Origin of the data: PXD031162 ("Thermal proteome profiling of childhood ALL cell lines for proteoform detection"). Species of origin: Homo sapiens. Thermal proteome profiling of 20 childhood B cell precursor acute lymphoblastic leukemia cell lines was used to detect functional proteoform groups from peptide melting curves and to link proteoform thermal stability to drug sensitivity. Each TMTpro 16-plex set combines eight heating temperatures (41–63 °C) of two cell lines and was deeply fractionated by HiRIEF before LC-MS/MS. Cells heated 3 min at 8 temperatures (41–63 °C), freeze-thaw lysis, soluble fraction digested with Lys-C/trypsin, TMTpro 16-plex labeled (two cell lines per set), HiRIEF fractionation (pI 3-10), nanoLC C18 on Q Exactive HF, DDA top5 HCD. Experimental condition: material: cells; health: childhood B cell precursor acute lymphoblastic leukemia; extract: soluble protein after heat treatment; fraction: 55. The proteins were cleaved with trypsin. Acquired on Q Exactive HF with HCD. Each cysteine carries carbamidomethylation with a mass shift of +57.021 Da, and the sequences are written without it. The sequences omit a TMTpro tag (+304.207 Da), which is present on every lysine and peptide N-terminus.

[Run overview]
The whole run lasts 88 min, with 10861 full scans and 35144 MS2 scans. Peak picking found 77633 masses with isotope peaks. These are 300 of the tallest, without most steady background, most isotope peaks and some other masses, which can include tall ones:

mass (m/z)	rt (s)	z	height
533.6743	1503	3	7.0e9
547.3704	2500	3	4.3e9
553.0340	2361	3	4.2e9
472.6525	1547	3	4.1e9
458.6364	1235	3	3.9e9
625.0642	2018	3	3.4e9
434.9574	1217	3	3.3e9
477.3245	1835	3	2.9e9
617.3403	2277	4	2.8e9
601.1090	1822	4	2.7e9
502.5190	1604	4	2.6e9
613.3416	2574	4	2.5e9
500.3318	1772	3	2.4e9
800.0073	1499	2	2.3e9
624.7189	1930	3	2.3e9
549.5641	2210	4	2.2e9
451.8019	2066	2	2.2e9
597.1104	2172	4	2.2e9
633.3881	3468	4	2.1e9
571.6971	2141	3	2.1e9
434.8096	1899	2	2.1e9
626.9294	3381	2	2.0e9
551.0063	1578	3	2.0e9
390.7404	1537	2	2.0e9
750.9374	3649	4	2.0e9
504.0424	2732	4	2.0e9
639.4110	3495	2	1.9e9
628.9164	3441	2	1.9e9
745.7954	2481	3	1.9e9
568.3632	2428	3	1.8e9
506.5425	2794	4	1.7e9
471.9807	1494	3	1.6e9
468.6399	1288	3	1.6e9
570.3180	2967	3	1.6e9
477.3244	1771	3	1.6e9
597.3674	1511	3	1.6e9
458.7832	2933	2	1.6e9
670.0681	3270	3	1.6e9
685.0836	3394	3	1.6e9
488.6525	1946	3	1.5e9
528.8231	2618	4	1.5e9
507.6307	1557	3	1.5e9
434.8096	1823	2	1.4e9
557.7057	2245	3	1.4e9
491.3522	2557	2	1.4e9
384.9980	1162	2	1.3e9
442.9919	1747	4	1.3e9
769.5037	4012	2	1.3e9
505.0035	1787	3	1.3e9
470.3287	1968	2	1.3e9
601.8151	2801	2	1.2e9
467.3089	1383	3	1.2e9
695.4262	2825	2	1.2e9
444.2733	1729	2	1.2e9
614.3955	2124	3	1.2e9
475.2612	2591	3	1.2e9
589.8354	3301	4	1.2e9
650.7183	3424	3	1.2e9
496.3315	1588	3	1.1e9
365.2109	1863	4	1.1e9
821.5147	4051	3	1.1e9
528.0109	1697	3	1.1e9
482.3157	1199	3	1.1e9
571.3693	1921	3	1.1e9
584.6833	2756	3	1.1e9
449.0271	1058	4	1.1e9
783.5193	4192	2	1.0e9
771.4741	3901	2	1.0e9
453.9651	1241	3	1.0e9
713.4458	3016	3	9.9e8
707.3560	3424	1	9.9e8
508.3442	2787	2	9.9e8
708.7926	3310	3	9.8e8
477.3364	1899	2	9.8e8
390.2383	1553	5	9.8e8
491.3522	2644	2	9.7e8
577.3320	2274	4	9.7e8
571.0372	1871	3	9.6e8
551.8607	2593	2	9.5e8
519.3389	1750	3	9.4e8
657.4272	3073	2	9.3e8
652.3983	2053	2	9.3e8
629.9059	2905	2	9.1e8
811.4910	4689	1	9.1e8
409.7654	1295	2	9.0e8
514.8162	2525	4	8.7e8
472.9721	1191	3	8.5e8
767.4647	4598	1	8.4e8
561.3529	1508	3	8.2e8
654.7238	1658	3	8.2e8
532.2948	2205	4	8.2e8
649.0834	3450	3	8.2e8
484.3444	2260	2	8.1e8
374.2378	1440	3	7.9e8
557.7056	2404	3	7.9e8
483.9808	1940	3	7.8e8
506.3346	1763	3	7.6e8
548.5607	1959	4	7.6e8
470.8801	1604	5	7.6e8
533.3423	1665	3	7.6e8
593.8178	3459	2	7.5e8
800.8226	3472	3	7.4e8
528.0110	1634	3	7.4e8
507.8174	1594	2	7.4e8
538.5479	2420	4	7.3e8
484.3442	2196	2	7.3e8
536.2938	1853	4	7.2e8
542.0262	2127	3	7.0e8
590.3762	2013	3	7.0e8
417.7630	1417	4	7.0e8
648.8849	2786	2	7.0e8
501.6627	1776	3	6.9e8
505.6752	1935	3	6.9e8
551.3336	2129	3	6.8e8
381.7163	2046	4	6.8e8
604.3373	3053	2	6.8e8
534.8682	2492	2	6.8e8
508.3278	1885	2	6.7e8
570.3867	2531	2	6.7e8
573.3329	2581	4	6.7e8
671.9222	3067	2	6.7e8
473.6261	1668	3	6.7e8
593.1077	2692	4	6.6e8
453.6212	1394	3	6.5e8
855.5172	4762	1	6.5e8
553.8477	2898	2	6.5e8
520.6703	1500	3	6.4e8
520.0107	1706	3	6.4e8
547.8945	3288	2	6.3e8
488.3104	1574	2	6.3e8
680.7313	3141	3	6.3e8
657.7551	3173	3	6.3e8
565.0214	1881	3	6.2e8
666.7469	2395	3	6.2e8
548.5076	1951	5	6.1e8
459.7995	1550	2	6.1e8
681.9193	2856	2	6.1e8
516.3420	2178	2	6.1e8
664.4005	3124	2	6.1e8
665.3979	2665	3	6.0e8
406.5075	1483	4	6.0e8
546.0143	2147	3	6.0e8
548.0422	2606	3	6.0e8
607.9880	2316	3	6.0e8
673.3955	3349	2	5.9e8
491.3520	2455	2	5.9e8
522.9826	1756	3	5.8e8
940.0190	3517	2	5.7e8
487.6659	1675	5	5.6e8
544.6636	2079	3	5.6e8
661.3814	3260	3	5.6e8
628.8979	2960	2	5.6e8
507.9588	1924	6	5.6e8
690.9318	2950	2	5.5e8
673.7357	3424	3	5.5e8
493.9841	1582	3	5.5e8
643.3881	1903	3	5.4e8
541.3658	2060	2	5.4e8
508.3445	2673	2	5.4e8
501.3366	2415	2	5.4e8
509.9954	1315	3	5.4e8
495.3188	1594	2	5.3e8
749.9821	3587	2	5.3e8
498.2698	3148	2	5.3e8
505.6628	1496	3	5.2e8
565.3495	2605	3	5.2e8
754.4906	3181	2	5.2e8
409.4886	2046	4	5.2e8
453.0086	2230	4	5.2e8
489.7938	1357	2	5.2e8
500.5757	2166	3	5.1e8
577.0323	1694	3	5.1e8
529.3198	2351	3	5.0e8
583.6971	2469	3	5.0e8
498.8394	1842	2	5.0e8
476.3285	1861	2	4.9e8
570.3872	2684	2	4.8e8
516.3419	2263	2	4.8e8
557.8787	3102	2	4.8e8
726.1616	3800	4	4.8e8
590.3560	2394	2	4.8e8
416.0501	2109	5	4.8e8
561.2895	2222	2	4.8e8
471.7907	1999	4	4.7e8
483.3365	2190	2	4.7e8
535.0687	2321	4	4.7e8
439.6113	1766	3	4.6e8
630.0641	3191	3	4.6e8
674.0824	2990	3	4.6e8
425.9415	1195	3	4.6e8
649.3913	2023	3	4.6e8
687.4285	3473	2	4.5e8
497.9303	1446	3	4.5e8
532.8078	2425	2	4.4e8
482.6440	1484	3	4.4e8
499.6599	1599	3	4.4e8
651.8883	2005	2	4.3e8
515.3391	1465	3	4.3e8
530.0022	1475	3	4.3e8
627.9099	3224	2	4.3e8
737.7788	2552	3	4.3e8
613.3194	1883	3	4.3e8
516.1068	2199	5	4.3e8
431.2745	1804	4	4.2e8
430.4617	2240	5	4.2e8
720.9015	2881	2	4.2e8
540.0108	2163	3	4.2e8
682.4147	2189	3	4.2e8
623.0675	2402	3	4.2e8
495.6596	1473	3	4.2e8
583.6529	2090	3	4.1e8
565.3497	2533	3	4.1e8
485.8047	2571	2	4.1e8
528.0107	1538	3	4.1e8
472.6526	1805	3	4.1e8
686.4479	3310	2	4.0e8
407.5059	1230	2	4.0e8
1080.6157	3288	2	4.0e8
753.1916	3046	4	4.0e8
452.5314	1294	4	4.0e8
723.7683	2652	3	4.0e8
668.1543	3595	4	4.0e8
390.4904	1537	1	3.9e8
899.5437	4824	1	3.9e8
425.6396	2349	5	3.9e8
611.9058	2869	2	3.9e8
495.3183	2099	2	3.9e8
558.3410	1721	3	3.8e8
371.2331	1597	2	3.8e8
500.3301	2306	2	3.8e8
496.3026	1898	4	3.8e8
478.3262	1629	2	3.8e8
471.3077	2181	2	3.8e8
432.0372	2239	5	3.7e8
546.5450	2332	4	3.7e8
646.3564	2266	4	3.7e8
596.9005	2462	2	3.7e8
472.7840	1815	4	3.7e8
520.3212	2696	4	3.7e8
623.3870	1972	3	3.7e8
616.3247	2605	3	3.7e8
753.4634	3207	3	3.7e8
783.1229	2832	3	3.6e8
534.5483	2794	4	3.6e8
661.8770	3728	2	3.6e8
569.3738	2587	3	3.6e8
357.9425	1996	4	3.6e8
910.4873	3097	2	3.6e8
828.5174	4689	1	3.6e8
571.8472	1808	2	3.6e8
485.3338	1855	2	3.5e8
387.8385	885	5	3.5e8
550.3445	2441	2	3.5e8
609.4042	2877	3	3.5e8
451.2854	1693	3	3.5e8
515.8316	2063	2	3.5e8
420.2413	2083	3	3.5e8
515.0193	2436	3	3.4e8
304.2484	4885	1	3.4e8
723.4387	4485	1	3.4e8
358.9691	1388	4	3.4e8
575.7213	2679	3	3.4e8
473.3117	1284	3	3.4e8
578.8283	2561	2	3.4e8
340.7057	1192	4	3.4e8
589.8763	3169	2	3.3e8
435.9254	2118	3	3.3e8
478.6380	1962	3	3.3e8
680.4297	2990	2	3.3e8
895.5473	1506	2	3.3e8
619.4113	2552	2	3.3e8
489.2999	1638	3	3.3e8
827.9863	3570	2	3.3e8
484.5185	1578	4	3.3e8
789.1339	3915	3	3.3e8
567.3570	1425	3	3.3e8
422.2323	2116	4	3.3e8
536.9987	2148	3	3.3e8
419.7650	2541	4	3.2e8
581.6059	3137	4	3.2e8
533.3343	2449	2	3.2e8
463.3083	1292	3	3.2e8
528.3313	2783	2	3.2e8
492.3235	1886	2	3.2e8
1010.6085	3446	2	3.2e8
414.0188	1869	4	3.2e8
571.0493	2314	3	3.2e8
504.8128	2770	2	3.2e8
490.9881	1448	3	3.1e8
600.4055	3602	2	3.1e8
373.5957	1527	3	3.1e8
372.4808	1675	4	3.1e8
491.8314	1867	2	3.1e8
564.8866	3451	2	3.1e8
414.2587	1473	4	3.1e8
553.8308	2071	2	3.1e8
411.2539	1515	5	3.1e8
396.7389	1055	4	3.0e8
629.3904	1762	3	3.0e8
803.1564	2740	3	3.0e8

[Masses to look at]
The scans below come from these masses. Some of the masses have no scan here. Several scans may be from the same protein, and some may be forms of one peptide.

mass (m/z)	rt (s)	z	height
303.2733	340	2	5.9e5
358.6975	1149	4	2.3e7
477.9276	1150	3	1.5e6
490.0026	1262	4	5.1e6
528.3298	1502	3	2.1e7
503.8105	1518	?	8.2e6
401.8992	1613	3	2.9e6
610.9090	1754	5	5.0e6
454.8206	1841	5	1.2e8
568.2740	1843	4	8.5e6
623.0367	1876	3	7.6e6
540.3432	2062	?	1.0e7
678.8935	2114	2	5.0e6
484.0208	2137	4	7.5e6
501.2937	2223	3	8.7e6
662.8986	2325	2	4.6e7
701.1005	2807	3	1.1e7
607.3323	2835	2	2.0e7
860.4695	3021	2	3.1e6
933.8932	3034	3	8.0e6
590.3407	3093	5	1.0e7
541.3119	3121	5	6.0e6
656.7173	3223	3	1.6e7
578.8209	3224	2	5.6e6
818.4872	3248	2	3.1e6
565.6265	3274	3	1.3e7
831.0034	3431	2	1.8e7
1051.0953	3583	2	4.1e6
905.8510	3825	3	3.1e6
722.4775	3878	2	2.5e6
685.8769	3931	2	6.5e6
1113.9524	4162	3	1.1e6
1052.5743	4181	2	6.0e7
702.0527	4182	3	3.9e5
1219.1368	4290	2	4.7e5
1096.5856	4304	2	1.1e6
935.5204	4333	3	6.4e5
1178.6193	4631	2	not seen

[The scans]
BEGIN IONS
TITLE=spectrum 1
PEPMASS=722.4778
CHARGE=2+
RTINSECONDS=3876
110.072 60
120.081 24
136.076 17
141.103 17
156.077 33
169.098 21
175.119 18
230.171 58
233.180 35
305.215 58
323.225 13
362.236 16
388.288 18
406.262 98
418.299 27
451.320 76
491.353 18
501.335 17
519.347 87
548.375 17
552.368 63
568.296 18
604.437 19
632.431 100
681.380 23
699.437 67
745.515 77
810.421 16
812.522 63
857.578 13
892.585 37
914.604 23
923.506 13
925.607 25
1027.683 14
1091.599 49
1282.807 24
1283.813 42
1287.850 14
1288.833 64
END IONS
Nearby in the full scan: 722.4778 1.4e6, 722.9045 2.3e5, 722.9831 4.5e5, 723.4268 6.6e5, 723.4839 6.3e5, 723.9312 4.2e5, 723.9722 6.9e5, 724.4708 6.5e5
Matched peaks:
ion	m/z
immonium F	120.081
whole tag	305.215
b1	406.262
y1	451.320
a2	491.353
b2-H2O	501.335
b2	519.347
y2	552.368
a3	604.437
b3	632.431
y3	699.437
b4	745.515
y4	812.522
b5	892.585
y5	925.607
Proposed peptide: TIILFTK
Posterior probability: 99%
Source protein: Importin-11 (IPO11, Q9UI26)

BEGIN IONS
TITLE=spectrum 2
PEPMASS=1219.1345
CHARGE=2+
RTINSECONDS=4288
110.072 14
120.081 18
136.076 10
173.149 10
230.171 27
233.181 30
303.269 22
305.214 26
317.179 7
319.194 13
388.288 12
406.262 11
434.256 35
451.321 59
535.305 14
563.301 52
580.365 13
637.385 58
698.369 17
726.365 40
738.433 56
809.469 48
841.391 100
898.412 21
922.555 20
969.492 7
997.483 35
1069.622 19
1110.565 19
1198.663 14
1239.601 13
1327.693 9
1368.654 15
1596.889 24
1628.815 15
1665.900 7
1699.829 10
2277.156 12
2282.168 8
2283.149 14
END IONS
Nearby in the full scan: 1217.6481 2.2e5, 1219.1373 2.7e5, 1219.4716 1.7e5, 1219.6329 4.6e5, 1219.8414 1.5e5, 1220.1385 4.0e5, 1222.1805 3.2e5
Matched peaks:
ion	m/z
immonium F	120.081
immonium Y	136.076
whole tag	305.214
a1	406.262
b1	434.256
y1	451.321
a2	535.305
b2	563.301
y2	580.365
y3	637.385
a3	698.369
b3	726.365
y4	738.433
y5	809.469
b4	841.391
b5	898.412
y6	922.555
a6	969.492
b6	997.483
y7	1069.622
b7	1110.565
y8	1198.663
b8	1239.601
b9	1368.654
y12	1596.889
b11	1628.815
b12	1699.829
Proposed peptide: EEYN(deam)GVIEEFLATGEK
Posterior probability: 99%
Source protein: Aminopeptidase B (RNPEP, Q9H4A4)

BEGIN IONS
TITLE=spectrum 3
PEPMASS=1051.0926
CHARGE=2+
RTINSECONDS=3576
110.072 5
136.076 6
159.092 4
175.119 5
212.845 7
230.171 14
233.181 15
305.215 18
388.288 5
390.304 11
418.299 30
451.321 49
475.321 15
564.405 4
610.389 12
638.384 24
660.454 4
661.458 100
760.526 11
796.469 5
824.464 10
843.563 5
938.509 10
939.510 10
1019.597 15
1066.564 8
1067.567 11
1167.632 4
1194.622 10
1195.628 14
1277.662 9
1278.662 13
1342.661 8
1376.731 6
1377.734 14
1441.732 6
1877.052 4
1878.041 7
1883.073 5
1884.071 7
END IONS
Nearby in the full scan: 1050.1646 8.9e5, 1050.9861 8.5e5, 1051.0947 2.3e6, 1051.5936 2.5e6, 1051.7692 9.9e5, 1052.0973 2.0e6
Matched peaks:
ion	m/z
immonium Y	136.076
immonium W	159.092
whole tag	305.215
a1	390.304
b1	418.299
y1	451.321
b2	475.321
y2	564.405
a3	610.389
b3	638.384
y3	661.458
y4	760.526
a4	796.469
b4	824.464
y5-CH4SO	843.563
b5	938.509
b5 iso1	939.510
b6	1066.564
b7	1194.622
b7 iso1	1195.628
b8-CH4SO	1277.662
b8-CH4SO iso1	1278.662
b9-CH4SO	1376.731
Proposed peptide: LGYWNQQM(ox)VPIK
Posterior probability: 99%
Source protein: Transcription elongation factor SPT5 (SUPT5H, O00267)

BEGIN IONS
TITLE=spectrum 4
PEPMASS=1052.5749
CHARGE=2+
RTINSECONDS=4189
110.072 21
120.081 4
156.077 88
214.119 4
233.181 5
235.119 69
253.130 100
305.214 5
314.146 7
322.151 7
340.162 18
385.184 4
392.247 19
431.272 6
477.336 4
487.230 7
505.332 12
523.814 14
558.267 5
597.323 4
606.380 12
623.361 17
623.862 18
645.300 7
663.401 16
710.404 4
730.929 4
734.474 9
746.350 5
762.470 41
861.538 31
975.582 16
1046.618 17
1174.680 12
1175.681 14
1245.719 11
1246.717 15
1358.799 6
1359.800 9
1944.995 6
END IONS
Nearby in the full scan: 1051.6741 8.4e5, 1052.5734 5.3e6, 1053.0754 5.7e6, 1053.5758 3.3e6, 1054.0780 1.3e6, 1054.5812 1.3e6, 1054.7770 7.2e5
Matched peaks:
ion	m/z
immonium H	110.072
immonium F	120.081
y1	156.077
int(VN)	214.119
y2-H2O	235.119
y2	253.130
whole tag	305.214
int(NAQ)	314.146
y3-H2O	322.151
y3	340.162
int(NAQA)	385.184
b1	392.247
a2	477.336
y4	487.230
b2	505.332
y5	558.267
b3	606.380
y6	645.300
b4	663.401
a5	734.474
y7	746.350
b5	762.470
b6	861.538
b7	975.582
b8	1046.618
b9	1174.680
b9 iso1	1175.681
b10	1245.719
b10 iso1	1246.717
b11	1358.799
b11 iso1	1359.800
Proposed peptide: SLTGVVNAQALTSAFSPH
Posterior probability: 99%
Source protein: D-3-phosphoglycerate dehydrogenase (PHGDH, O43175)

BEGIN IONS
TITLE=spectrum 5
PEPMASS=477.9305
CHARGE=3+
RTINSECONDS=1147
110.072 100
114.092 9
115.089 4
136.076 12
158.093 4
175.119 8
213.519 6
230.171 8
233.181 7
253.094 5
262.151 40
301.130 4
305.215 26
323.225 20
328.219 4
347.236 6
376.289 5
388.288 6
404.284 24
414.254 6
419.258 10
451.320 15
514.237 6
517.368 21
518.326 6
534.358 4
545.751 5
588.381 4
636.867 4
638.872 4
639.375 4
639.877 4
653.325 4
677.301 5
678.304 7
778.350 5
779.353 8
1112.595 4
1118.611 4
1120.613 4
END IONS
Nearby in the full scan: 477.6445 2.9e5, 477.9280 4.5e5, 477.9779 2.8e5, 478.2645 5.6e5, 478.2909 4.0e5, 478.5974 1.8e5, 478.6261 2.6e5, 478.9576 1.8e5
Matched peaks:
ion	m/z
immonium H	110.072
immonium Y	136.076
y1-NH3	158.093
y1	175.119
int(HD)	253.094
y2	262.151
int(YH)	301.130
whole tag	305.215
a1	376.289
b1	404.284
y4	514.237
b2	517.368
y5	677.301
y6	778.350
Proposed peptide: VLHTYHDSR
Posterior probability: 90%
Source protein: Septin-6 (SEPTIN6, Q14141)

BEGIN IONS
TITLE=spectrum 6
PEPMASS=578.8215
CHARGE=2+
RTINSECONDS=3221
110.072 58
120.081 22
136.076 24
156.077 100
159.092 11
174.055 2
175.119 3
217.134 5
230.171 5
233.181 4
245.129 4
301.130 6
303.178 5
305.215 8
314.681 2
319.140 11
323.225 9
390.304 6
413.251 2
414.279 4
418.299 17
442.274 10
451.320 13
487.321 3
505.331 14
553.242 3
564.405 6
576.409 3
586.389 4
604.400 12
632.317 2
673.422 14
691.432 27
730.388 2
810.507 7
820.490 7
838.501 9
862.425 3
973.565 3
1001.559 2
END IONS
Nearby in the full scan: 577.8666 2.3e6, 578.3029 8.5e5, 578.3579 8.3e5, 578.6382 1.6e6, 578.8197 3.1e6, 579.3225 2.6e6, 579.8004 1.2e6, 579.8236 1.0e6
Matched peaks:
ion	m/z
immonium H	110.072
immonium F	120.081
immonium Y	136.076
y1	156.077
y2-H2O	301.130
whole tag	305.215
y2	319.140
a1	390.304
b1	418.299
b2-H2O	487.321
b2	505.331
y4	553.242
a3	576.409
b3-H2O	586.389
b3	604.400
b4-H2O	673.422
b4	691.432
a5	810.507
b5-H2O	820.490
b5	838.501
a6	973.565
b6	1001.559
Proposed peptide: ISVSFYH
Posterior probability: 99%
Source protein: Eukaryotic translation initiation factor 3 subunit B (EIF3B, P55884)

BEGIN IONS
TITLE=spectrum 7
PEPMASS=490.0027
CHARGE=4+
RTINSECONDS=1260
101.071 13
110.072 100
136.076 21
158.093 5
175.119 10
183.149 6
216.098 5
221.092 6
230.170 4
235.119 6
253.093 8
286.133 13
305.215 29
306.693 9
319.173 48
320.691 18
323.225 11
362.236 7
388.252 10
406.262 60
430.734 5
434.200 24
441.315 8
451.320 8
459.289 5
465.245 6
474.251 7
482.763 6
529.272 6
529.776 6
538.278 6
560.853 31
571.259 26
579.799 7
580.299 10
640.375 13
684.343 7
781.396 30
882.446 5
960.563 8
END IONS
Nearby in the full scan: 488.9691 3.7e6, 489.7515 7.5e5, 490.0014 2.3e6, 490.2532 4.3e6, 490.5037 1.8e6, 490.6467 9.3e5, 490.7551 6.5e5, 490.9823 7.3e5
Matched peaks:
ion	m/z
immonium Q	101.071
immonium H	110.072
immonium Y	136.076
y1-NH3	158.093
y1	175.119
int(SQ)	216.098
int(YG)	221.092
int(PH)	235.119
int(HD)	253.093
y5++	286.133
whole tag	305.215
y3	319.173
b3++	320.691
b1	406.262
b5++	430.734
y4	434.200
b6-H2O++	465.245
b6++	474.251
b7-H2O++	529.272
b7-H2O++ iso1	529.776
b7++	538.278
y5	571.259
b8-H2O++	579.799
b8-H2O++ iso1	580.299
b3	640.375
y6	684.343
y7	781.396
y8	882.446
Proposed peptide: TPHYGSQTPLHDGSR
Posterior probability: 99%
Source protein: Transcription elongation factor SPT5 (SUPT5H, O00267)

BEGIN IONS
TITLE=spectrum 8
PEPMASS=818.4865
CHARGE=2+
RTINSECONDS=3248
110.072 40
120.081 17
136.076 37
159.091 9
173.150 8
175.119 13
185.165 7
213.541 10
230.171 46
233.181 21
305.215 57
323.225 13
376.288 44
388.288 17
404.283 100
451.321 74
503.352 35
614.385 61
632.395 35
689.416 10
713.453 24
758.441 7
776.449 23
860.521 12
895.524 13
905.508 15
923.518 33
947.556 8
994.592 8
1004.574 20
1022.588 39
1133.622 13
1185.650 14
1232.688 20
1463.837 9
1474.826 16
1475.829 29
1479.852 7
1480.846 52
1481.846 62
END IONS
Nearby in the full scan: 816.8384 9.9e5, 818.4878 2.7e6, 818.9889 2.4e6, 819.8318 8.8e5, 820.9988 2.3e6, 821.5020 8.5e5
Matched peaks:
ion	m/z
immonium F	120.081
immonium Y	136.076
whole tag	305.215
a1	376.288
b1	404.283
y1	451.321
b2	503.352
y2	614.385
b3	632.395
b4	689.416
y3	713.453
b5-H2O	758.441
b5	776.449
y4	860.521
a6	895.524
b6-H2O	905.508
b6	923.518
y5	947.556
a7	994.592
y6	1004.574
b7	1022.588
y7	1133.622
b8	1185.650
y8	1232.688
Proposed peptide: VVEGSFVYK
Posterior probability: 99%
Source protein: Rab GDP dissociation inhibitor alpha (GDI1, P31150)

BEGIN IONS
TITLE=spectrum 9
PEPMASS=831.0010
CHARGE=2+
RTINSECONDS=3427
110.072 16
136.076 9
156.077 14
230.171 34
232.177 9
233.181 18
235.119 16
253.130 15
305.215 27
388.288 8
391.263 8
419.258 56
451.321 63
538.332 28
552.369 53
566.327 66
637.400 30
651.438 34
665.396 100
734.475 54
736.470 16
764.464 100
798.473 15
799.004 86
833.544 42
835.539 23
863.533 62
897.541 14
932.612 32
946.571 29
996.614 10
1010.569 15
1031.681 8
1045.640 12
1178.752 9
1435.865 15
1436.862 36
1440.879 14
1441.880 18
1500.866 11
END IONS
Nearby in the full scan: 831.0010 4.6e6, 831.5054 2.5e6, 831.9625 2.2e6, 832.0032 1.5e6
Matched peaks:
ion	m/z
whole tag	305.215
a1	391.263
b1	419.258
y1	451.321
a2	538.332
y2	552.369
b2	566.327
a3	637.400
y3	651.438
b3	665.396
y4-CH4SO	734.475
a4	736.470
b4	764.464
y4	798.473
precursor-CH4SO++	799.004
y5-CH4SO	833.544
a5	835.539
b5	863.533
y5	897.541
y6-CH4SO	932.612
b6-CH4SO	946.571
y6	996.614
b6	1010.569
y7-CH4SO	1031.681
b7-CH4SO	1045.640
y8-CH4SO	1178.752
Proposed peptide: NFVVVM(ox)VTK
Posterior probability: 99%
Source protein: UV excision repair protein RAD23 homolog B (RAD23B, P54727) (or a close relative)

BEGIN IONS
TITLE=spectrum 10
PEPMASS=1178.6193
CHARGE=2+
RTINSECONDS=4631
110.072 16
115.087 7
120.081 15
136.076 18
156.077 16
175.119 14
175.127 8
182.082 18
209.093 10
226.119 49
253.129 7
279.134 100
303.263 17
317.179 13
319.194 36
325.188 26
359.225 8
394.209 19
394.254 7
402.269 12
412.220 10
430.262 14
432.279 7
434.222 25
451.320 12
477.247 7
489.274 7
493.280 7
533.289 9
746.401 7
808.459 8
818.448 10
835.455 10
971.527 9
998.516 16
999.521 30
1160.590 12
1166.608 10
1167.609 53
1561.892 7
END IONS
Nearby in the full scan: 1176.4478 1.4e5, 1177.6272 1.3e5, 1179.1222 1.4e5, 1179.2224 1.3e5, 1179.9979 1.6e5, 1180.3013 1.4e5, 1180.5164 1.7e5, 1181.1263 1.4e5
Matched peaks: -
Proposed peptide: unknown

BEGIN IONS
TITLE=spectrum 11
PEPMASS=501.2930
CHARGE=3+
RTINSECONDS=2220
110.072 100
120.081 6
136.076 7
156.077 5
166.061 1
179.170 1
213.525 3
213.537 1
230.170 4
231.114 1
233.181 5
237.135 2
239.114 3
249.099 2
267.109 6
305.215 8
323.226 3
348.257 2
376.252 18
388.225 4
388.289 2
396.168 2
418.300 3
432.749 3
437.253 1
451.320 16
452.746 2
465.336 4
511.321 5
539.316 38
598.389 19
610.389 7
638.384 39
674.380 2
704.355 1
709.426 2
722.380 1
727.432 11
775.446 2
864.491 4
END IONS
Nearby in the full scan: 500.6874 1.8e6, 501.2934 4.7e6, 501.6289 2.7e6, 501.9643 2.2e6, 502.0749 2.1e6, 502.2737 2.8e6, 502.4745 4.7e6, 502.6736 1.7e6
Matched peaks:
ion	m/z
immonium H	110.072
immonium F	120.081
immonium Y	136.076
int(VH)	237.135
int(HE-CO)	239.114
int(HE-H2O)	249.099
int(HE)	267.109
whole tag	305.215
a1	348.257
b1	376.252
b4++	388.225
y4++	432.749
y1	451.320
b5++	452.746
a2	511.321
b2	539.316
y2	598.389
a3	610.389
b3	638.384
y3-H2O	709.426
y3	727.432
b4	775.446
y4	864.491
Proposed peptide: AYVHEFK
Posterior probability: 99%
Source protein: Aminopeptidase B (RNPEP, Q9H4A4)

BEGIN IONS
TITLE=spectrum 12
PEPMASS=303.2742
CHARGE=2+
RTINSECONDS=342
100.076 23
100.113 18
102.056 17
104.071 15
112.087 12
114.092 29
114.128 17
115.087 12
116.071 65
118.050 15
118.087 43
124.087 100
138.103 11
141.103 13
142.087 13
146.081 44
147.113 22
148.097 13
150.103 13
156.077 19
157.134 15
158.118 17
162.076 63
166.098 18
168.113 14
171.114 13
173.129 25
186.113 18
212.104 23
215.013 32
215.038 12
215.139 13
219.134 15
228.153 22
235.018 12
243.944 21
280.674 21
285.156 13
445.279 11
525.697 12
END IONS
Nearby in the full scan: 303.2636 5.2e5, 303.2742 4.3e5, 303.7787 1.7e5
Matched peaks: -
Proposed peptide: unidentified

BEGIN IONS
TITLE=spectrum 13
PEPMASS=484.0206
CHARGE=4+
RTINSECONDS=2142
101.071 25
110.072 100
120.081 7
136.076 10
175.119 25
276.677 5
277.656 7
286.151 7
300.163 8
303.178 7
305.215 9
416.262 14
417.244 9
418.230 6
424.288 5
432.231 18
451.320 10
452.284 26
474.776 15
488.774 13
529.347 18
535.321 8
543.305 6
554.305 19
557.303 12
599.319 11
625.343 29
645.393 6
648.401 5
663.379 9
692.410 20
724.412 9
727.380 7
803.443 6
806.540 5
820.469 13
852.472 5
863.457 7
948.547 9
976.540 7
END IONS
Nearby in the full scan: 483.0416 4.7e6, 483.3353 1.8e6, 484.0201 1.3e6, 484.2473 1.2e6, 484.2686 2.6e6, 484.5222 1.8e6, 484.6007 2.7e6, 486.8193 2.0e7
Matched peaks:
ion	m/z
immonium Q	101.071
immonium H	110.072
immonium Y	136.076
y1	175.119
y2-NH3	286.151
y2	303.178
whole tag	305.215
y3	416.262
b5++	432.231
b6++	488.774
y4	529.347
b7++	557.303
y5	692.410
y6-NH3	803.443
y6	820.469
b5	863.457
a6	948.547
b6	976.540
Proposed peptide: RDAESIHQYLLQR
Posterior probability: 99%
Source protein: Puromycin-sensitive aminopeptidase (NPEPPS, P55786)

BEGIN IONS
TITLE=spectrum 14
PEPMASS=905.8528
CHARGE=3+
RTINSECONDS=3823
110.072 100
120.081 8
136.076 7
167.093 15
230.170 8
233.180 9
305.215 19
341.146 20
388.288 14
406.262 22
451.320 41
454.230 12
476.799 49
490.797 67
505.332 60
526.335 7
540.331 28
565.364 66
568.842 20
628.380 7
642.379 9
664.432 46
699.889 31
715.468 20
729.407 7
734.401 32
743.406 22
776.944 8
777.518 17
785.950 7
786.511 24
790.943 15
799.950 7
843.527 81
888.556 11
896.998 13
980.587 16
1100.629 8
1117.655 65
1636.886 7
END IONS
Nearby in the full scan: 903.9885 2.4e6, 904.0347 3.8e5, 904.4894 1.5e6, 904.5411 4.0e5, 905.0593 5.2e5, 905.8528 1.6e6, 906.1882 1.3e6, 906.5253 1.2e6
Matched peaks:
ion	m/z
immonium H	110.072
immonium F	120.081
whole tag	305.215
int(PDQ)	341.146
b1	406.262
y1	451.320
int(LPDQ)	454.230
b7++	490.797
b2	505.332
b8++	540.331
y2	565.364
b9++	568.842
b10++	642.379
y3	664.432
b11++	699.889
b4	715.468
b12-H2O++	734.401
b12++	743.406
y4	777.518
b5	786.511
b13-H2O++	790.943
b13++	799.950
b6	843.527
y5-NH3	888.556
b7	980.587
y7-NH3	1100.629
y7	1117.655
y12	1636.886
Proposed peptide: TVPLAGHVGFDSLPDQLVNK
Posterior probability: 99%
Source protein: Septin-6 (SEPTIN6, Q14141)

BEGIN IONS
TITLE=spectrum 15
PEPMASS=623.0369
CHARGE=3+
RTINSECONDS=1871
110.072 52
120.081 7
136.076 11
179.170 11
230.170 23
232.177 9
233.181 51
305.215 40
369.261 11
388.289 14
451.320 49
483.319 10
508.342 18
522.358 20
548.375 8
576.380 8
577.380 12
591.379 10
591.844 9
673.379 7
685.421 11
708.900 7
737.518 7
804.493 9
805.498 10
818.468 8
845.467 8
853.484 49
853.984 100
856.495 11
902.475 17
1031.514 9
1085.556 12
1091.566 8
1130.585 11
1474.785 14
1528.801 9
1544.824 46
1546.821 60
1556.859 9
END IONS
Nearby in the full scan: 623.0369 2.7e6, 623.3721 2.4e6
Matched peaks:
ion	m/z
immonium Y	136.076
whole tag	305.215
b1++	369.261
y1	451.320
b3++	483.319
y2	522.358
b5++	591.844
b6++	673.379
y3	685.421
b7++	708.900
b1	737.518
y5	902.475
y6	1031.514
y7	1130.585
Proposed peptide: KVEGCYAK
Posterior probability: 99%
Source protein: Leukocyte surface antigen CD53 (CD53, P19397)

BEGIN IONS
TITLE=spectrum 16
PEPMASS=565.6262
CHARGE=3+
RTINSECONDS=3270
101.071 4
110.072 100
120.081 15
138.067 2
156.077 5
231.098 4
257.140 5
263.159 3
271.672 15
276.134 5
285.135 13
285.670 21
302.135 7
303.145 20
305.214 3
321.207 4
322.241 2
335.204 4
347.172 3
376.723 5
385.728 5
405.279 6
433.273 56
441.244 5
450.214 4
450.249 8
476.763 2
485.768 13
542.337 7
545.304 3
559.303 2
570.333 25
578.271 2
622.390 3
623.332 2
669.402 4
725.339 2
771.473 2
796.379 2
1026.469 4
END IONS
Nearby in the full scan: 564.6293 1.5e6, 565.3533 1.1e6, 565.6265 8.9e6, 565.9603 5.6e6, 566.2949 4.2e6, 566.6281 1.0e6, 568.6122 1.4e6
Matched peaks:
ion	m/z
immonium Q	101.071
immonium H	110.072
immonium F	120.081
int(TE)	231.098
int(FQ)	276.134
y2-H2O	285.135
b2++	285.670
int(TEA)	302.135
y2	303.145
whole tag	305.214
b3++	335.204
int(AFQ)	347.172
b4-H2O++	376.723
b4++	385.728
a1	405.279
b1	433.273
b5-H2O++	441.244
y3	450.214
b5++	450.249
b6-H2O++	476.763
b6++	485.768
a2	542.337
b7++	559.303
b2	570.333
y4	578.271
b8++	623.332
b3	669.402
y5	725.339
y6	796.379
y8	1026.469
Proposed peptide: QHVTEAFQFHF
Posterior probability: 99%
Source protein: D-3-phosphoglycerate dehydrogenase (PHGDH, O43175)

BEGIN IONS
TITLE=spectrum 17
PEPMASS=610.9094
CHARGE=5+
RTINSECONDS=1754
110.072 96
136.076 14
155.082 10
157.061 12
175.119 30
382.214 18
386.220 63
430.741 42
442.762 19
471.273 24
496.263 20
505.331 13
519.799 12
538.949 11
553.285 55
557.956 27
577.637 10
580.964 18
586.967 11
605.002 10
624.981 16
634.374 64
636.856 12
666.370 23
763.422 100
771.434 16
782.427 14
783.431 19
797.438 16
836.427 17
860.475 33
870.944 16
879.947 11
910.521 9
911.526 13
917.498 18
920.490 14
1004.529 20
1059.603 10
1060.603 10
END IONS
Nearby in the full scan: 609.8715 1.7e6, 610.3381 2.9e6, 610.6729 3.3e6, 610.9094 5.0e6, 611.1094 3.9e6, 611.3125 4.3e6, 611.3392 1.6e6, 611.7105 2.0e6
Matched peaks:
ion	m/z
immonium H	110.072
int(GP)	155.082
y1	175.119
y7++	382.214
b4++	386.220
y8++	430.741
b5++	442.762
b6++	471.273
y4	496.263
b2	505.331
b7++	519.799
b15+++	538.949
y5	553.285
b16+++	557.956
b17+++	586.967
b18+++	624.981
b3	634.374
b9++	636.856
y6	666.370
y7	763.422
b4	771.434
b16++	836.427
y8	860.475
b17-H2O++	870.944
b17++	879.947
y9	917.498
y10	1004.529
Proposed peptide: SLEHLGPPHGGGGGGGSNSSSGPPLGPSHR
Posterior probability: 99%
Source protein: Regulation of nuclear pre-mRNA domain-containing protein 2 (RPRD2, Q5VT52)

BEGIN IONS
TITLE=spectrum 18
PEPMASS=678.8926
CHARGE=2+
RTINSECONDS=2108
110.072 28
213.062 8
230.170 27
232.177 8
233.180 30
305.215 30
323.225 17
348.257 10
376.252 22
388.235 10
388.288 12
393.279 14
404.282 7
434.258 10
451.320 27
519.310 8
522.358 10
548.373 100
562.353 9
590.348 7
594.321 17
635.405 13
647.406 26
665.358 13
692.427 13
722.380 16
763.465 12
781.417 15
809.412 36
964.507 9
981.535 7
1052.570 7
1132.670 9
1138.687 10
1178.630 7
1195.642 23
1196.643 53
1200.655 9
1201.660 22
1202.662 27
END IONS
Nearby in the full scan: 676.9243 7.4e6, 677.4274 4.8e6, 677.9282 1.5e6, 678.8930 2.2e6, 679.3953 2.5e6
Matched peaks:
ion	m/z
whole tag	305.215
a1	348.257
b1	376.252
y1	451.320
y2	548.373
b2	594.321
y3	635.405
b3	665.358
y4	692.427
b4	722.380
y5	763.465
a5	781.417
b5	809.412
y6-NH3	964.507
y6	981.535
Proposed peptide: AW(diox)AGSPK
Posterior probability: 90%
Source protein: D-3-phosphoglycerate dehydrogenase (PHGDH, O43175)

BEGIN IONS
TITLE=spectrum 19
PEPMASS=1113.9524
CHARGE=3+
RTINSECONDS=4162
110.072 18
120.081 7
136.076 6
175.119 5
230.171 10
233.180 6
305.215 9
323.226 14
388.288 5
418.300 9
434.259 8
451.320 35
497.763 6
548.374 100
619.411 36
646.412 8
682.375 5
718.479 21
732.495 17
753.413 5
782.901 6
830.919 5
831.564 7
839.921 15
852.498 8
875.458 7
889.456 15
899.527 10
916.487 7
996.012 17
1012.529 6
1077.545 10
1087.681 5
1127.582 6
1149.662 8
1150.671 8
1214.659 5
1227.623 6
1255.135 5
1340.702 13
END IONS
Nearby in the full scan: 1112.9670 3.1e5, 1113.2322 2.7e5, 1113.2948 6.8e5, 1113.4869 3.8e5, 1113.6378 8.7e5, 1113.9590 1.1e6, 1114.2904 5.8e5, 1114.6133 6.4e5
Matched peaks:
ion	m/z
immonium H	110.072
immonium F	120.081
immonium Y	136.076
whole tag	305.215
b1	434.259
y1	451.320
y2	548.374
y3	619.411
b3	682.375
y4	718.479
b4	753.413
b12++	782.901
b13-H2O++	830.919
y5	831.564
b13++	839.921
b14++	889.456
b16++	996.012
b7	1012.529
b17++	1077.545
y7	1087.681
b9	1227.623
b20++	1255.135
b10	1340.702
Proposed peptide: ETFASTASQLHSNVVNYVQQIVAPK
Posterior probability: 99%
Source protein: Aminopeptidase B (RNPEP, Q9H4A4)

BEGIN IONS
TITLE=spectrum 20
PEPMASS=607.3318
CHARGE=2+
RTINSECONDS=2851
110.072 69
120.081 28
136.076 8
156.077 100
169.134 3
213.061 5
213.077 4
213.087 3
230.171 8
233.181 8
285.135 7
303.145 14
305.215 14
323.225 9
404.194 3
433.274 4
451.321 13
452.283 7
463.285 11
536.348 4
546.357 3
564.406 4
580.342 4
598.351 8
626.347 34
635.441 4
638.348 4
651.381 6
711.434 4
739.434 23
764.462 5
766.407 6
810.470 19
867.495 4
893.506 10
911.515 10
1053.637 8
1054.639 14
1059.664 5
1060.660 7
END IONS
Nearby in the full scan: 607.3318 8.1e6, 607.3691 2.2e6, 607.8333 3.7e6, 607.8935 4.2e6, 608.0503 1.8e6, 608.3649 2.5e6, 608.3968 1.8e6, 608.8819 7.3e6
Matched peaks:
ion	m/z
immonium H	110.072
immonium F	120.081
immonium Y	136.076
y1	156.077
y2-H2O	285.135
y2	303.145
whole tag	305.215
y3	404.194
b2	463.285
a3	598.351
b3	626.347
a4	711.434
b4	739.434
b5	810.470
b6-H2O	893.506
b6	911.515
Proposed peptide: GTYLATFH
Posterior probability: 99%
Source protein: Eukaryotic translation initiation factor 3 subunit B (EIF3B, P55884)

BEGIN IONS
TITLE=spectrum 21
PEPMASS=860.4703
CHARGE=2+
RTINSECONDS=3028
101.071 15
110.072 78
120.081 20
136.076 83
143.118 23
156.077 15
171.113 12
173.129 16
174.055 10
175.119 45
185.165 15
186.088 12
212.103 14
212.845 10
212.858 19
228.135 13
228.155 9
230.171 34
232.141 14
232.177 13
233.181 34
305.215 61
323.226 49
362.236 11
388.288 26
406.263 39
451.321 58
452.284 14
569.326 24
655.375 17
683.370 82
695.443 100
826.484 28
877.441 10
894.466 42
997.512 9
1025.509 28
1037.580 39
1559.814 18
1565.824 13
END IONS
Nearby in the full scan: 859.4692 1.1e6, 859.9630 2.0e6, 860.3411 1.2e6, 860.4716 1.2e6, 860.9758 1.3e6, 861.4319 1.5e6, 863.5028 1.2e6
Matched peaks:
ion	m/z
immonium F	120.081
immonium Y	136.076
int(NP)	212.103
whole tag	305.215
b1	406.263
y1	451.321
b2	569.326
a3	655.375
b3	683.370
y3	695.443
y4	826.484
b5-NH3	877.441
b5	894.466
a6	997.512
b6	1025.509
y6	1037.580
Proposed peptide: TYNPNMPFK
Posterior probability: 90%
Source protein: Cell division cycle and apoptosis regulator protein 1 (CCAR1, Q8IX12)

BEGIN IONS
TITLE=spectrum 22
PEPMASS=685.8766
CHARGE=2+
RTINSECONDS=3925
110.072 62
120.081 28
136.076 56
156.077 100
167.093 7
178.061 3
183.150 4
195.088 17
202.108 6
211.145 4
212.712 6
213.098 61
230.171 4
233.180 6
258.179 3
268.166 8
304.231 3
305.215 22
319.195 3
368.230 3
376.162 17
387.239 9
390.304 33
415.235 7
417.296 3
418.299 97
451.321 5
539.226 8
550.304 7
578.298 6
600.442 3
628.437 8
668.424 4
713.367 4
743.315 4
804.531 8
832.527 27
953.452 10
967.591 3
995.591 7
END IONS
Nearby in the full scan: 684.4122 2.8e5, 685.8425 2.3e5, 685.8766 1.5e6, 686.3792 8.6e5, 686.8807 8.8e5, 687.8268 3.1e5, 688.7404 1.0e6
Matched peaks:
ion	m/z
immonium H	110.072
immonium F	120.081
immonium Y	136.076
y1	156.077
int(PL-CO)	183.150
y2-H2O	195.088
int(PL)	211.145
y2	213.098
int(PLG)	268.166
whole tag	305.215
y3	376.162
a1	390.304
int(PLGF)	415.235
b1	418.299
y4	539.226
int(PLGFY)	578.298
a3	600.442
b3	628.437
y6	743.315
a5	804.531
b5	832.527
y8	953.452
a6	967.591
b6	995.591
Proposed peptide: IPLGFYYGH
Posterior probability: 99%
Source protein: Dual E2 ubiquitin-conjugating enzyme/E3 ubiquitin-protein ligase BIRC6 (BIRC6, Q9NR09)

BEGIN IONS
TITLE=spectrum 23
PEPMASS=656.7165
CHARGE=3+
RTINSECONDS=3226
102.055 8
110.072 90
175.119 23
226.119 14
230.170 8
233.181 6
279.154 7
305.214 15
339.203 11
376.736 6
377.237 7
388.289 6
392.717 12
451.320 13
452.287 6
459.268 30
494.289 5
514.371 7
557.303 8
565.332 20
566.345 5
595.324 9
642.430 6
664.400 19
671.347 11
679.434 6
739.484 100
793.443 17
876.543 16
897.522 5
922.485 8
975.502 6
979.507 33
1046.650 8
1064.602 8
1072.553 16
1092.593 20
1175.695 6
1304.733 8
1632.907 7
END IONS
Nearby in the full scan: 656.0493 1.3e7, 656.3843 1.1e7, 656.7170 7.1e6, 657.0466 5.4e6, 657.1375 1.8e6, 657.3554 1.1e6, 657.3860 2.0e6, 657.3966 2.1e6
Matched peaks:
ion	m/z
immonium E	102.055
immonium H	110.072
y1	175.119
int(PQ)	226.119
whole tag	305.214
int(PQI)	339.203
int(PQII)	452.287
y4	514.371
b2	565.332
y5	642.430
b3	664.400
y6	739.484
b4	793.443
y7	876.543
b5	922.485
b6	979.507
y9	1046.650
a7	1064.602
b7	1092.593
y10	1175.695
y11	1304.733
Proposed peptide: PYVEEGLHPQIIIR
Posterior probability: 99%
Source protein: T-complex protein 1 subunit eta (CCT7, Q99832)

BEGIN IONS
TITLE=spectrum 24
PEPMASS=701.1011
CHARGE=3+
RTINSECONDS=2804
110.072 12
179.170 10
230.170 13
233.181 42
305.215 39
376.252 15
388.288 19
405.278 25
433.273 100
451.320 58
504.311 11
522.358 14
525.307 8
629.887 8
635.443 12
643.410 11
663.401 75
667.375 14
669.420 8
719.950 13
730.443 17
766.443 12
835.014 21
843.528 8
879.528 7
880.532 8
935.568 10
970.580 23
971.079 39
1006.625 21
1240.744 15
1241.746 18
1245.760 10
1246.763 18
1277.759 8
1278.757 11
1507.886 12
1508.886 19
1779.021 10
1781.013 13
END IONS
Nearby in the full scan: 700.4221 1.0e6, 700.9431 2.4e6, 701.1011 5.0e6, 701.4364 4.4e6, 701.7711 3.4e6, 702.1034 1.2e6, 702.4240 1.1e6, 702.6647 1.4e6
Matched peaks:
ion	m/z
whole tag	305.215
a1	405.278
b1	433.273
y1	451.320
y5++	629.887
b3	643.410
y3	663.401
b7++	719.950
b4	730.443
y9++	835.014
b5	843.528
int(PLSIYK)	1006.625
y5-NH3	1241.746
Proposed peptide: QPLSIYKPDK
Posterior probability: 99%
Source protein: DNA ligase 4 (LIG4, P49917)
Likely interfering peptide: AQYVLAK, 2+, precursor 700.94. Ions: b2 504.311, y2 522.358, y3 635.443, b3 667.375, b4 766.443, b5 879.528

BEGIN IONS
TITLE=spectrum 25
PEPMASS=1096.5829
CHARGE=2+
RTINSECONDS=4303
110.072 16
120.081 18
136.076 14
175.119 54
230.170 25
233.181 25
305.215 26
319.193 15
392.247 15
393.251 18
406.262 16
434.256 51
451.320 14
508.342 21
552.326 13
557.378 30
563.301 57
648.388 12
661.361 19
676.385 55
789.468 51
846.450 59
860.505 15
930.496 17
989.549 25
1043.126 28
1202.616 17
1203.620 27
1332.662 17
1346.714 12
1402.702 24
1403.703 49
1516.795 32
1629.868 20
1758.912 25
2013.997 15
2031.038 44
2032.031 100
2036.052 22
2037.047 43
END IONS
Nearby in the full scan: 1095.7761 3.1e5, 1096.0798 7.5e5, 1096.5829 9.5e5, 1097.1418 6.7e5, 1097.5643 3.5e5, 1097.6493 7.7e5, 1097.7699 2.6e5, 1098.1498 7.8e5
Matched peaks:
ion	m/z
y1	175.119
whole tag	305.215
a1	406.262
b1	434.256
y5	557.378
b2	563.301
a3	648.388
b3	676.385
b4	789.468
y7	846.450
b5	860.505
b6	989.549
y10	1203.620
y11	1332.662
b9	1346.714
y12	1403.703
y14	1629.868
y15	1758.912
Proposed peptide: EELIAELQ(deam)DCEGLIVR
Posterior probability: 95%
Source protein: D-3-phosphoglycerate dehydrogenase (PHGDH, O43175)

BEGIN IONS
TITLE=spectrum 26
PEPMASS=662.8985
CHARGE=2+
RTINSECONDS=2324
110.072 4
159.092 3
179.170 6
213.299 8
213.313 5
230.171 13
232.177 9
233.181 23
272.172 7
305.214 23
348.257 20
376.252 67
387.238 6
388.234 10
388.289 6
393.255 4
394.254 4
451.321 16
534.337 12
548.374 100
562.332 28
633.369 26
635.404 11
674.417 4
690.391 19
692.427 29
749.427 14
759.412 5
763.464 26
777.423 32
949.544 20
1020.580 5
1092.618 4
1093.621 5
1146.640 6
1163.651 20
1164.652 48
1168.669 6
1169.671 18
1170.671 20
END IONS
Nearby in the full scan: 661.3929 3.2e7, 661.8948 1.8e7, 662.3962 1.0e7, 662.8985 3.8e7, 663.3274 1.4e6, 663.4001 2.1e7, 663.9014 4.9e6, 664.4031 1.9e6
Compared with scan 18, this peptide measures about 31.99 Da lighter. Shared peaks include scan 18's b1, y1, y2, y3, y4 and y5. Shifted by that mass: scan 18's b2 to 562.332, b3 to 633.369, b4 to 690.391, b5 to 777.423, y6 to 949.544.
Matched peaks:
ion	m/z
immonium W	159.092
whole tag	305.214
a1	348.257
b1	376.252
y1	451.321
a2	534.337
y2	548.374
b2	562.332
b3	633.369
y3	635.404
y4-H2O	674.417
b4	690.391
y4	692.427
a5	749.427
b5-H2O	759.412
y5	763.464
b5	777.423
y6	949.544
Proposed peptide: AWAGSPK
Posterior probability: 99%
Source protein: D-3-phosphoglycerate dehydrogenase (PHGDH, O43175)

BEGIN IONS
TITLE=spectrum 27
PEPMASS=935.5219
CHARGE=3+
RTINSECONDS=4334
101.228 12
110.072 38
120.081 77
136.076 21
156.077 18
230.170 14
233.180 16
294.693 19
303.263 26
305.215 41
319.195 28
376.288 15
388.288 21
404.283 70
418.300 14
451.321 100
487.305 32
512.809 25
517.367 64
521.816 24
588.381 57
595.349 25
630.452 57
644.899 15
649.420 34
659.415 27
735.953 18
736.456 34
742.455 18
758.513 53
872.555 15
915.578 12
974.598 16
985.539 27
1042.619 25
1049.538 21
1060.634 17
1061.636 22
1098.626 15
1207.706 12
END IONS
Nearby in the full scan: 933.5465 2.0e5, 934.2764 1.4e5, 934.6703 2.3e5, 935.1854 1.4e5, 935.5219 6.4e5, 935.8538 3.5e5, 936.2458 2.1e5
Matched peaks:
ion	m/z
immonium H	110.072
immonium F	120.081
y2++	294.693
whole tag	305.215
a1	376.288
b1	404.283
y1	451.321
b2	517.367
y2	588.381
b3	630.452
y3	659.415
y4-CH4SO	742.455
b4	758.513
b5	872.555
y6-CH4SO	985.539
b7-H2O	1042.619
y6	1049.538
b7	1060.634
b7 iso1	1061.636
y7-CH4SO	1098.626
b8	1207.706
Proposed peptide: VLLQNTSFFSSLLNEM(ox)AHK as its M+1 isotope
Posterior probability: 99%
Source protein: Importin-11 (IPO11, Q9UI26)

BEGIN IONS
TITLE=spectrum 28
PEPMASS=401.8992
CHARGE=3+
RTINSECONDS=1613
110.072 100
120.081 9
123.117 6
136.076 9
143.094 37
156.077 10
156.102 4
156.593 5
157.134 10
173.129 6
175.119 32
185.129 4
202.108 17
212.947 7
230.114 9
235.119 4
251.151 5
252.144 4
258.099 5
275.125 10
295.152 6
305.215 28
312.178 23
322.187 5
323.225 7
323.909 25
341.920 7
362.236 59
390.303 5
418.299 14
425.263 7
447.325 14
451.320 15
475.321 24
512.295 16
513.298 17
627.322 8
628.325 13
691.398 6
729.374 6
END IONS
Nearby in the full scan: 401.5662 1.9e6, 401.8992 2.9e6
Matched peaks:
ion	m/z
immonium H	110.072
y2++	156.593
y1	175.119
int(IH)	251.151
y2-NH3	295.152
whole tag	305.215
y2	312.178
b1	362.236
y3	425.263
a2	447.325
b2	475.321
y4	512.295
y4 iso1	513.298
y5	627.322
y5 iso1	628.325
b4	691.398
Proposed peptide: GLTDSIHR as its M+1 isotope
Posterior probability: 99%
Source protein: Leukocyte surface antigen CD53 (CD53, P19397)

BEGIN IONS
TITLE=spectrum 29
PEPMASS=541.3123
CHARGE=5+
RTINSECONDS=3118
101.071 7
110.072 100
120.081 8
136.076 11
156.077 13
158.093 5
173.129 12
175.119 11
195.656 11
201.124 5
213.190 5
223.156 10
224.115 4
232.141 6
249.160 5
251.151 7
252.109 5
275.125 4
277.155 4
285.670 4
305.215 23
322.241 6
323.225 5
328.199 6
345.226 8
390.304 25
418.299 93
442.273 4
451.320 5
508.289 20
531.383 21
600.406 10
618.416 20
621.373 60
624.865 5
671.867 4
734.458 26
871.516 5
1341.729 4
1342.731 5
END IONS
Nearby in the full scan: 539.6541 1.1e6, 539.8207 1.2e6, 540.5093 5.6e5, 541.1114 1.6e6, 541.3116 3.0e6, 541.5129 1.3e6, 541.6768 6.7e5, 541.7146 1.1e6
Matched peaks:
ion	m/z
immonium Q	101.071
immonium H	110.072
immonium Y	136.076
y1-NH3	158.093
int(LS-CO)	173.129
y1	175.119
int(LS)	201.124
int(HI-CO)	223.156
int(NH-CO)	224.115
y2	232.141
int(LY-CO)	249.160
int(HI)	251.151
int(NH)	252.109
int(HH)	275.125
int(LY)	277.155
whole tag	305.215
y3-NH3	328.199
y3	345.226
a1	390.304
b1	418.299
y4	508.289
b2	531.383
b3-H2O	600.406
b3	618.416
y5	621.373
y6	734.458
y7	871.516
y11	1341.729
y11 iso1	1342.731
Proposed peptide: ILSLQNHHIIENNHILYLGR as its M+1 isotope
Posterior probability: 95%
Source protein: Protein mono-ADP-ribosyltransferase PARP9 (PARP9, Q8IXQ6)

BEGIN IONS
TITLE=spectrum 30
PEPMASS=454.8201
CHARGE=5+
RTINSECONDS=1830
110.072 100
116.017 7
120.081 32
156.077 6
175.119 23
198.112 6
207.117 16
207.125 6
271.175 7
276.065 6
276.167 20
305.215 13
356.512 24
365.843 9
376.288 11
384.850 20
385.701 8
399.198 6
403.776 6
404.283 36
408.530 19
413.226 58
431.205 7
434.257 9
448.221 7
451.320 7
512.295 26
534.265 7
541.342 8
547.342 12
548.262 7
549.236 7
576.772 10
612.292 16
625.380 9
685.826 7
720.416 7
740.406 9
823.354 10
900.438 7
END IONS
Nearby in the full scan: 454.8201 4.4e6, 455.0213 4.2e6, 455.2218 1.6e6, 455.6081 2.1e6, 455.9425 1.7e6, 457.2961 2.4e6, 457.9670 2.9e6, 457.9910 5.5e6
Matched peaks:
ion	m/z
immonium H	110.072
immonium F	120.081
y1	175.119
y3-H2O++	198.112
y3++	207.117
b2++	271.175
int(CD)	276.065
y2	276.167
whole tag	305.215
b6+++	365.843
a1	376.288
b7+++	384.850
b1	404.283
b8+++	408.530
y3	413.226
b4++	431.205
y4	512.295
b2	541.342
b6++	548.262
b11+++	549.236
b7++	576.772
b8++	612.292
y5	625.380
b9++	685.826
y6	740.406
b11++	823.354
y7	900.438
Proposed peptide: VHCCPHGAFCDLVHTR
Posterior probability: 99%
Source protein: Progranulin (GRN, P28799)

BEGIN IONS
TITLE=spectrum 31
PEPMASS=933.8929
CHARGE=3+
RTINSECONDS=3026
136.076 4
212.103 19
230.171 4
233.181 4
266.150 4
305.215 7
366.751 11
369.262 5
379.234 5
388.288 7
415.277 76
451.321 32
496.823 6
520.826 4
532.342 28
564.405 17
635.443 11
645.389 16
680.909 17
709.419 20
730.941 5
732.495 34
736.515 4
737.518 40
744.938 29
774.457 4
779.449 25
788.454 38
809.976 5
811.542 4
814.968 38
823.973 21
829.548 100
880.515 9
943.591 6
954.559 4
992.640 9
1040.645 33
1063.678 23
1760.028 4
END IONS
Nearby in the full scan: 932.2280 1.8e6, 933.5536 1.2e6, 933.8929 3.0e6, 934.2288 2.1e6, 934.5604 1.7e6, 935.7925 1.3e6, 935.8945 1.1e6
Matched peaks:
ion	m/z
int(PN)	212.103
int(PPA)	266.150
whole tag	305.215
y4++	366.751
b1++	369.262
int(PPAL)	379.234
y5++	415.277
y1	451.321
b4++	496.823
y7++	520.826
b5++	532.342
y2	564.405
y3	635.443
b7++	645.389
b8++	680.909
b9++	709.419
y4	732.495
b1	737.518
b10++	744.938
b11-H2O++	779.449
b11++	788.454
b12-H2O++	814.968
b12++	823.973
y5	829.548
b13++	880.515
y6	943.591
b4	992.640
y7	1040.645
b5	1063.678
b13	1760.028
Proposed peptide: KPSAAPEAGASALPNPPALK
Posterior probability: 99%
Source protein: Homeobox protein cut-like 1 (CUX1, P39880)

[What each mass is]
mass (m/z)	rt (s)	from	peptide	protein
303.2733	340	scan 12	no label	-
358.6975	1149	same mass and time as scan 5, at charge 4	VLHTYHDSR	SEPTIN6
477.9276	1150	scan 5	VLHTYHDSR	SEPTIN6
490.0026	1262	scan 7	TPHYGSQTPLHDGSR	SUPT5H
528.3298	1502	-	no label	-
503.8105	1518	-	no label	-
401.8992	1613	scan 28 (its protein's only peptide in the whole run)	GLTDSIHR as its M+1 isotope	CD53 (rests on one peptide)
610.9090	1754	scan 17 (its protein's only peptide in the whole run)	SLEHLGPPHGGGGGGGSNSSSGPPLGPSHR	RPRD2 (rests on one peptide)
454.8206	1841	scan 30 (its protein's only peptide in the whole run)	VHCCPHGAFCDLVHTR	GRN (rests on one peptide)
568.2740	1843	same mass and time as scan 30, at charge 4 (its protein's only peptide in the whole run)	VHCCPHGAFCDLVHTR	GRN (rests on one peptide)
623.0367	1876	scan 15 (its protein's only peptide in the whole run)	KVEGCYAK	CD53 (rests on one peptide)
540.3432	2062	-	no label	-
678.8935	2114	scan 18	AW(diox)AGSPK	PHGDH
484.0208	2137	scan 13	RDAESIHQYLLQR	NPEPPS
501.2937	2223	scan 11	AYVHEFK	RNPEP
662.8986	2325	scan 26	AWAGSPK	PHGDH
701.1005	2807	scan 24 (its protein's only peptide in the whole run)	QPLSIYKPDK	LIG4 (rests on one peptide)
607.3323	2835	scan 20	GTYLATFH	EIF3B
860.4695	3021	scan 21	TYNPNMPFK	CCAR1
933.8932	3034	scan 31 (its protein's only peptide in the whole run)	KPSAAPEAGASALPNPPALK	CUX1 (rests on one peptide)
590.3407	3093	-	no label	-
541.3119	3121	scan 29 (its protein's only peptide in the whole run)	ILSLQNHHIIENNHILYLGR as its M+1 isotope	PARP9 (rests on one peptide)
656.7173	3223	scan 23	PYVEEGLHPQIIIR	CCT7
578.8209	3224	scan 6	ISVSFYH	EIF3B
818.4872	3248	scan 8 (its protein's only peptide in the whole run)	VVEGSFVYK	GDI1 (rests on one peptide)
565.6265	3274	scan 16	QHVTEAFQFHF	PHGDH
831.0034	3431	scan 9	NFVVVM(ox)VTK	RAD23B (or a close relative)
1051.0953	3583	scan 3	LGYWNQQM(ox)VPIK	SUPT5H
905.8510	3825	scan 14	TVPLAGHVGFDSLPDQLVNK	SEPTIN6
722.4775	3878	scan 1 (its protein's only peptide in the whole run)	TIILFTK	IPO11 (rests on one peptide)
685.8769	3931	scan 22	IPLGFYYGH	BIRC6
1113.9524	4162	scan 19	ETFASTASQLHSNVVNYVQQIVAPK	RNPEP
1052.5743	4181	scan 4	SLTGVVNAQALTSAFSPH	PHGDH
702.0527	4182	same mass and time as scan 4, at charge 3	SLTGVVNAQALTSAFSPH	PHGDH
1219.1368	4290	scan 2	EEYN(deam)GVIEEFLATGEK	RNPEP
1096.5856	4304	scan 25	EELIAELQ(deam)DCEGLIVR	PHGDH
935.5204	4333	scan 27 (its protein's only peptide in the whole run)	VLLQNTSFFSSLLNEM(ox)AHK as its M+1 isotope	IPO11 (rests on one peptide)
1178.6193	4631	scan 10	no label	-

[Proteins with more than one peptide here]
- Scans 1 and 27: 2 peptides of Importin-11 (IPO11, Q9UI26). These scans cover residues 269-275 and 798-816 of its 975 residues.
- Scans 2, 11 and 19: 3 peptides of Aminopeptidase B (RNPEP, Q9H4A4). These scans cover residues 261-276, 440-446 and 624-648 of its 650 residues.
- Scans 3 and 7: 2 peptides of Transcription elongation factor SPT5 (SUPT5H, O00267). These scans cover residues 247-258 and 799-813 of its 1087 residues.
- Scans 4, 16, 18, 25 and 26: 4 peptides of D-3-phosphoglycerate dehydrogenase (PHGDH, O43175). These scans cover residues 39-54, 311-328, 345-351 and 523-533 of its 533 residues.
- Scans 5 and 14: 2 peptides of Septin-6 (SEPTIN6, Q14141). These scans cover residues 16-35 and 139-147 of its 434 residues.
- Scans 6 and 20: 2 peptides of Eukaryotic translation initiation factor 3 subunit B (EIF3B, P55884). These scans cover residues 346-353 and 587-593 of its 814 residues.
- Scans 15 and 28: 2 peptides of Leukocyte surface antigen CD53 (CD53, P19397). These scans cover residues 117-124 and 166-173 of its 219 residues.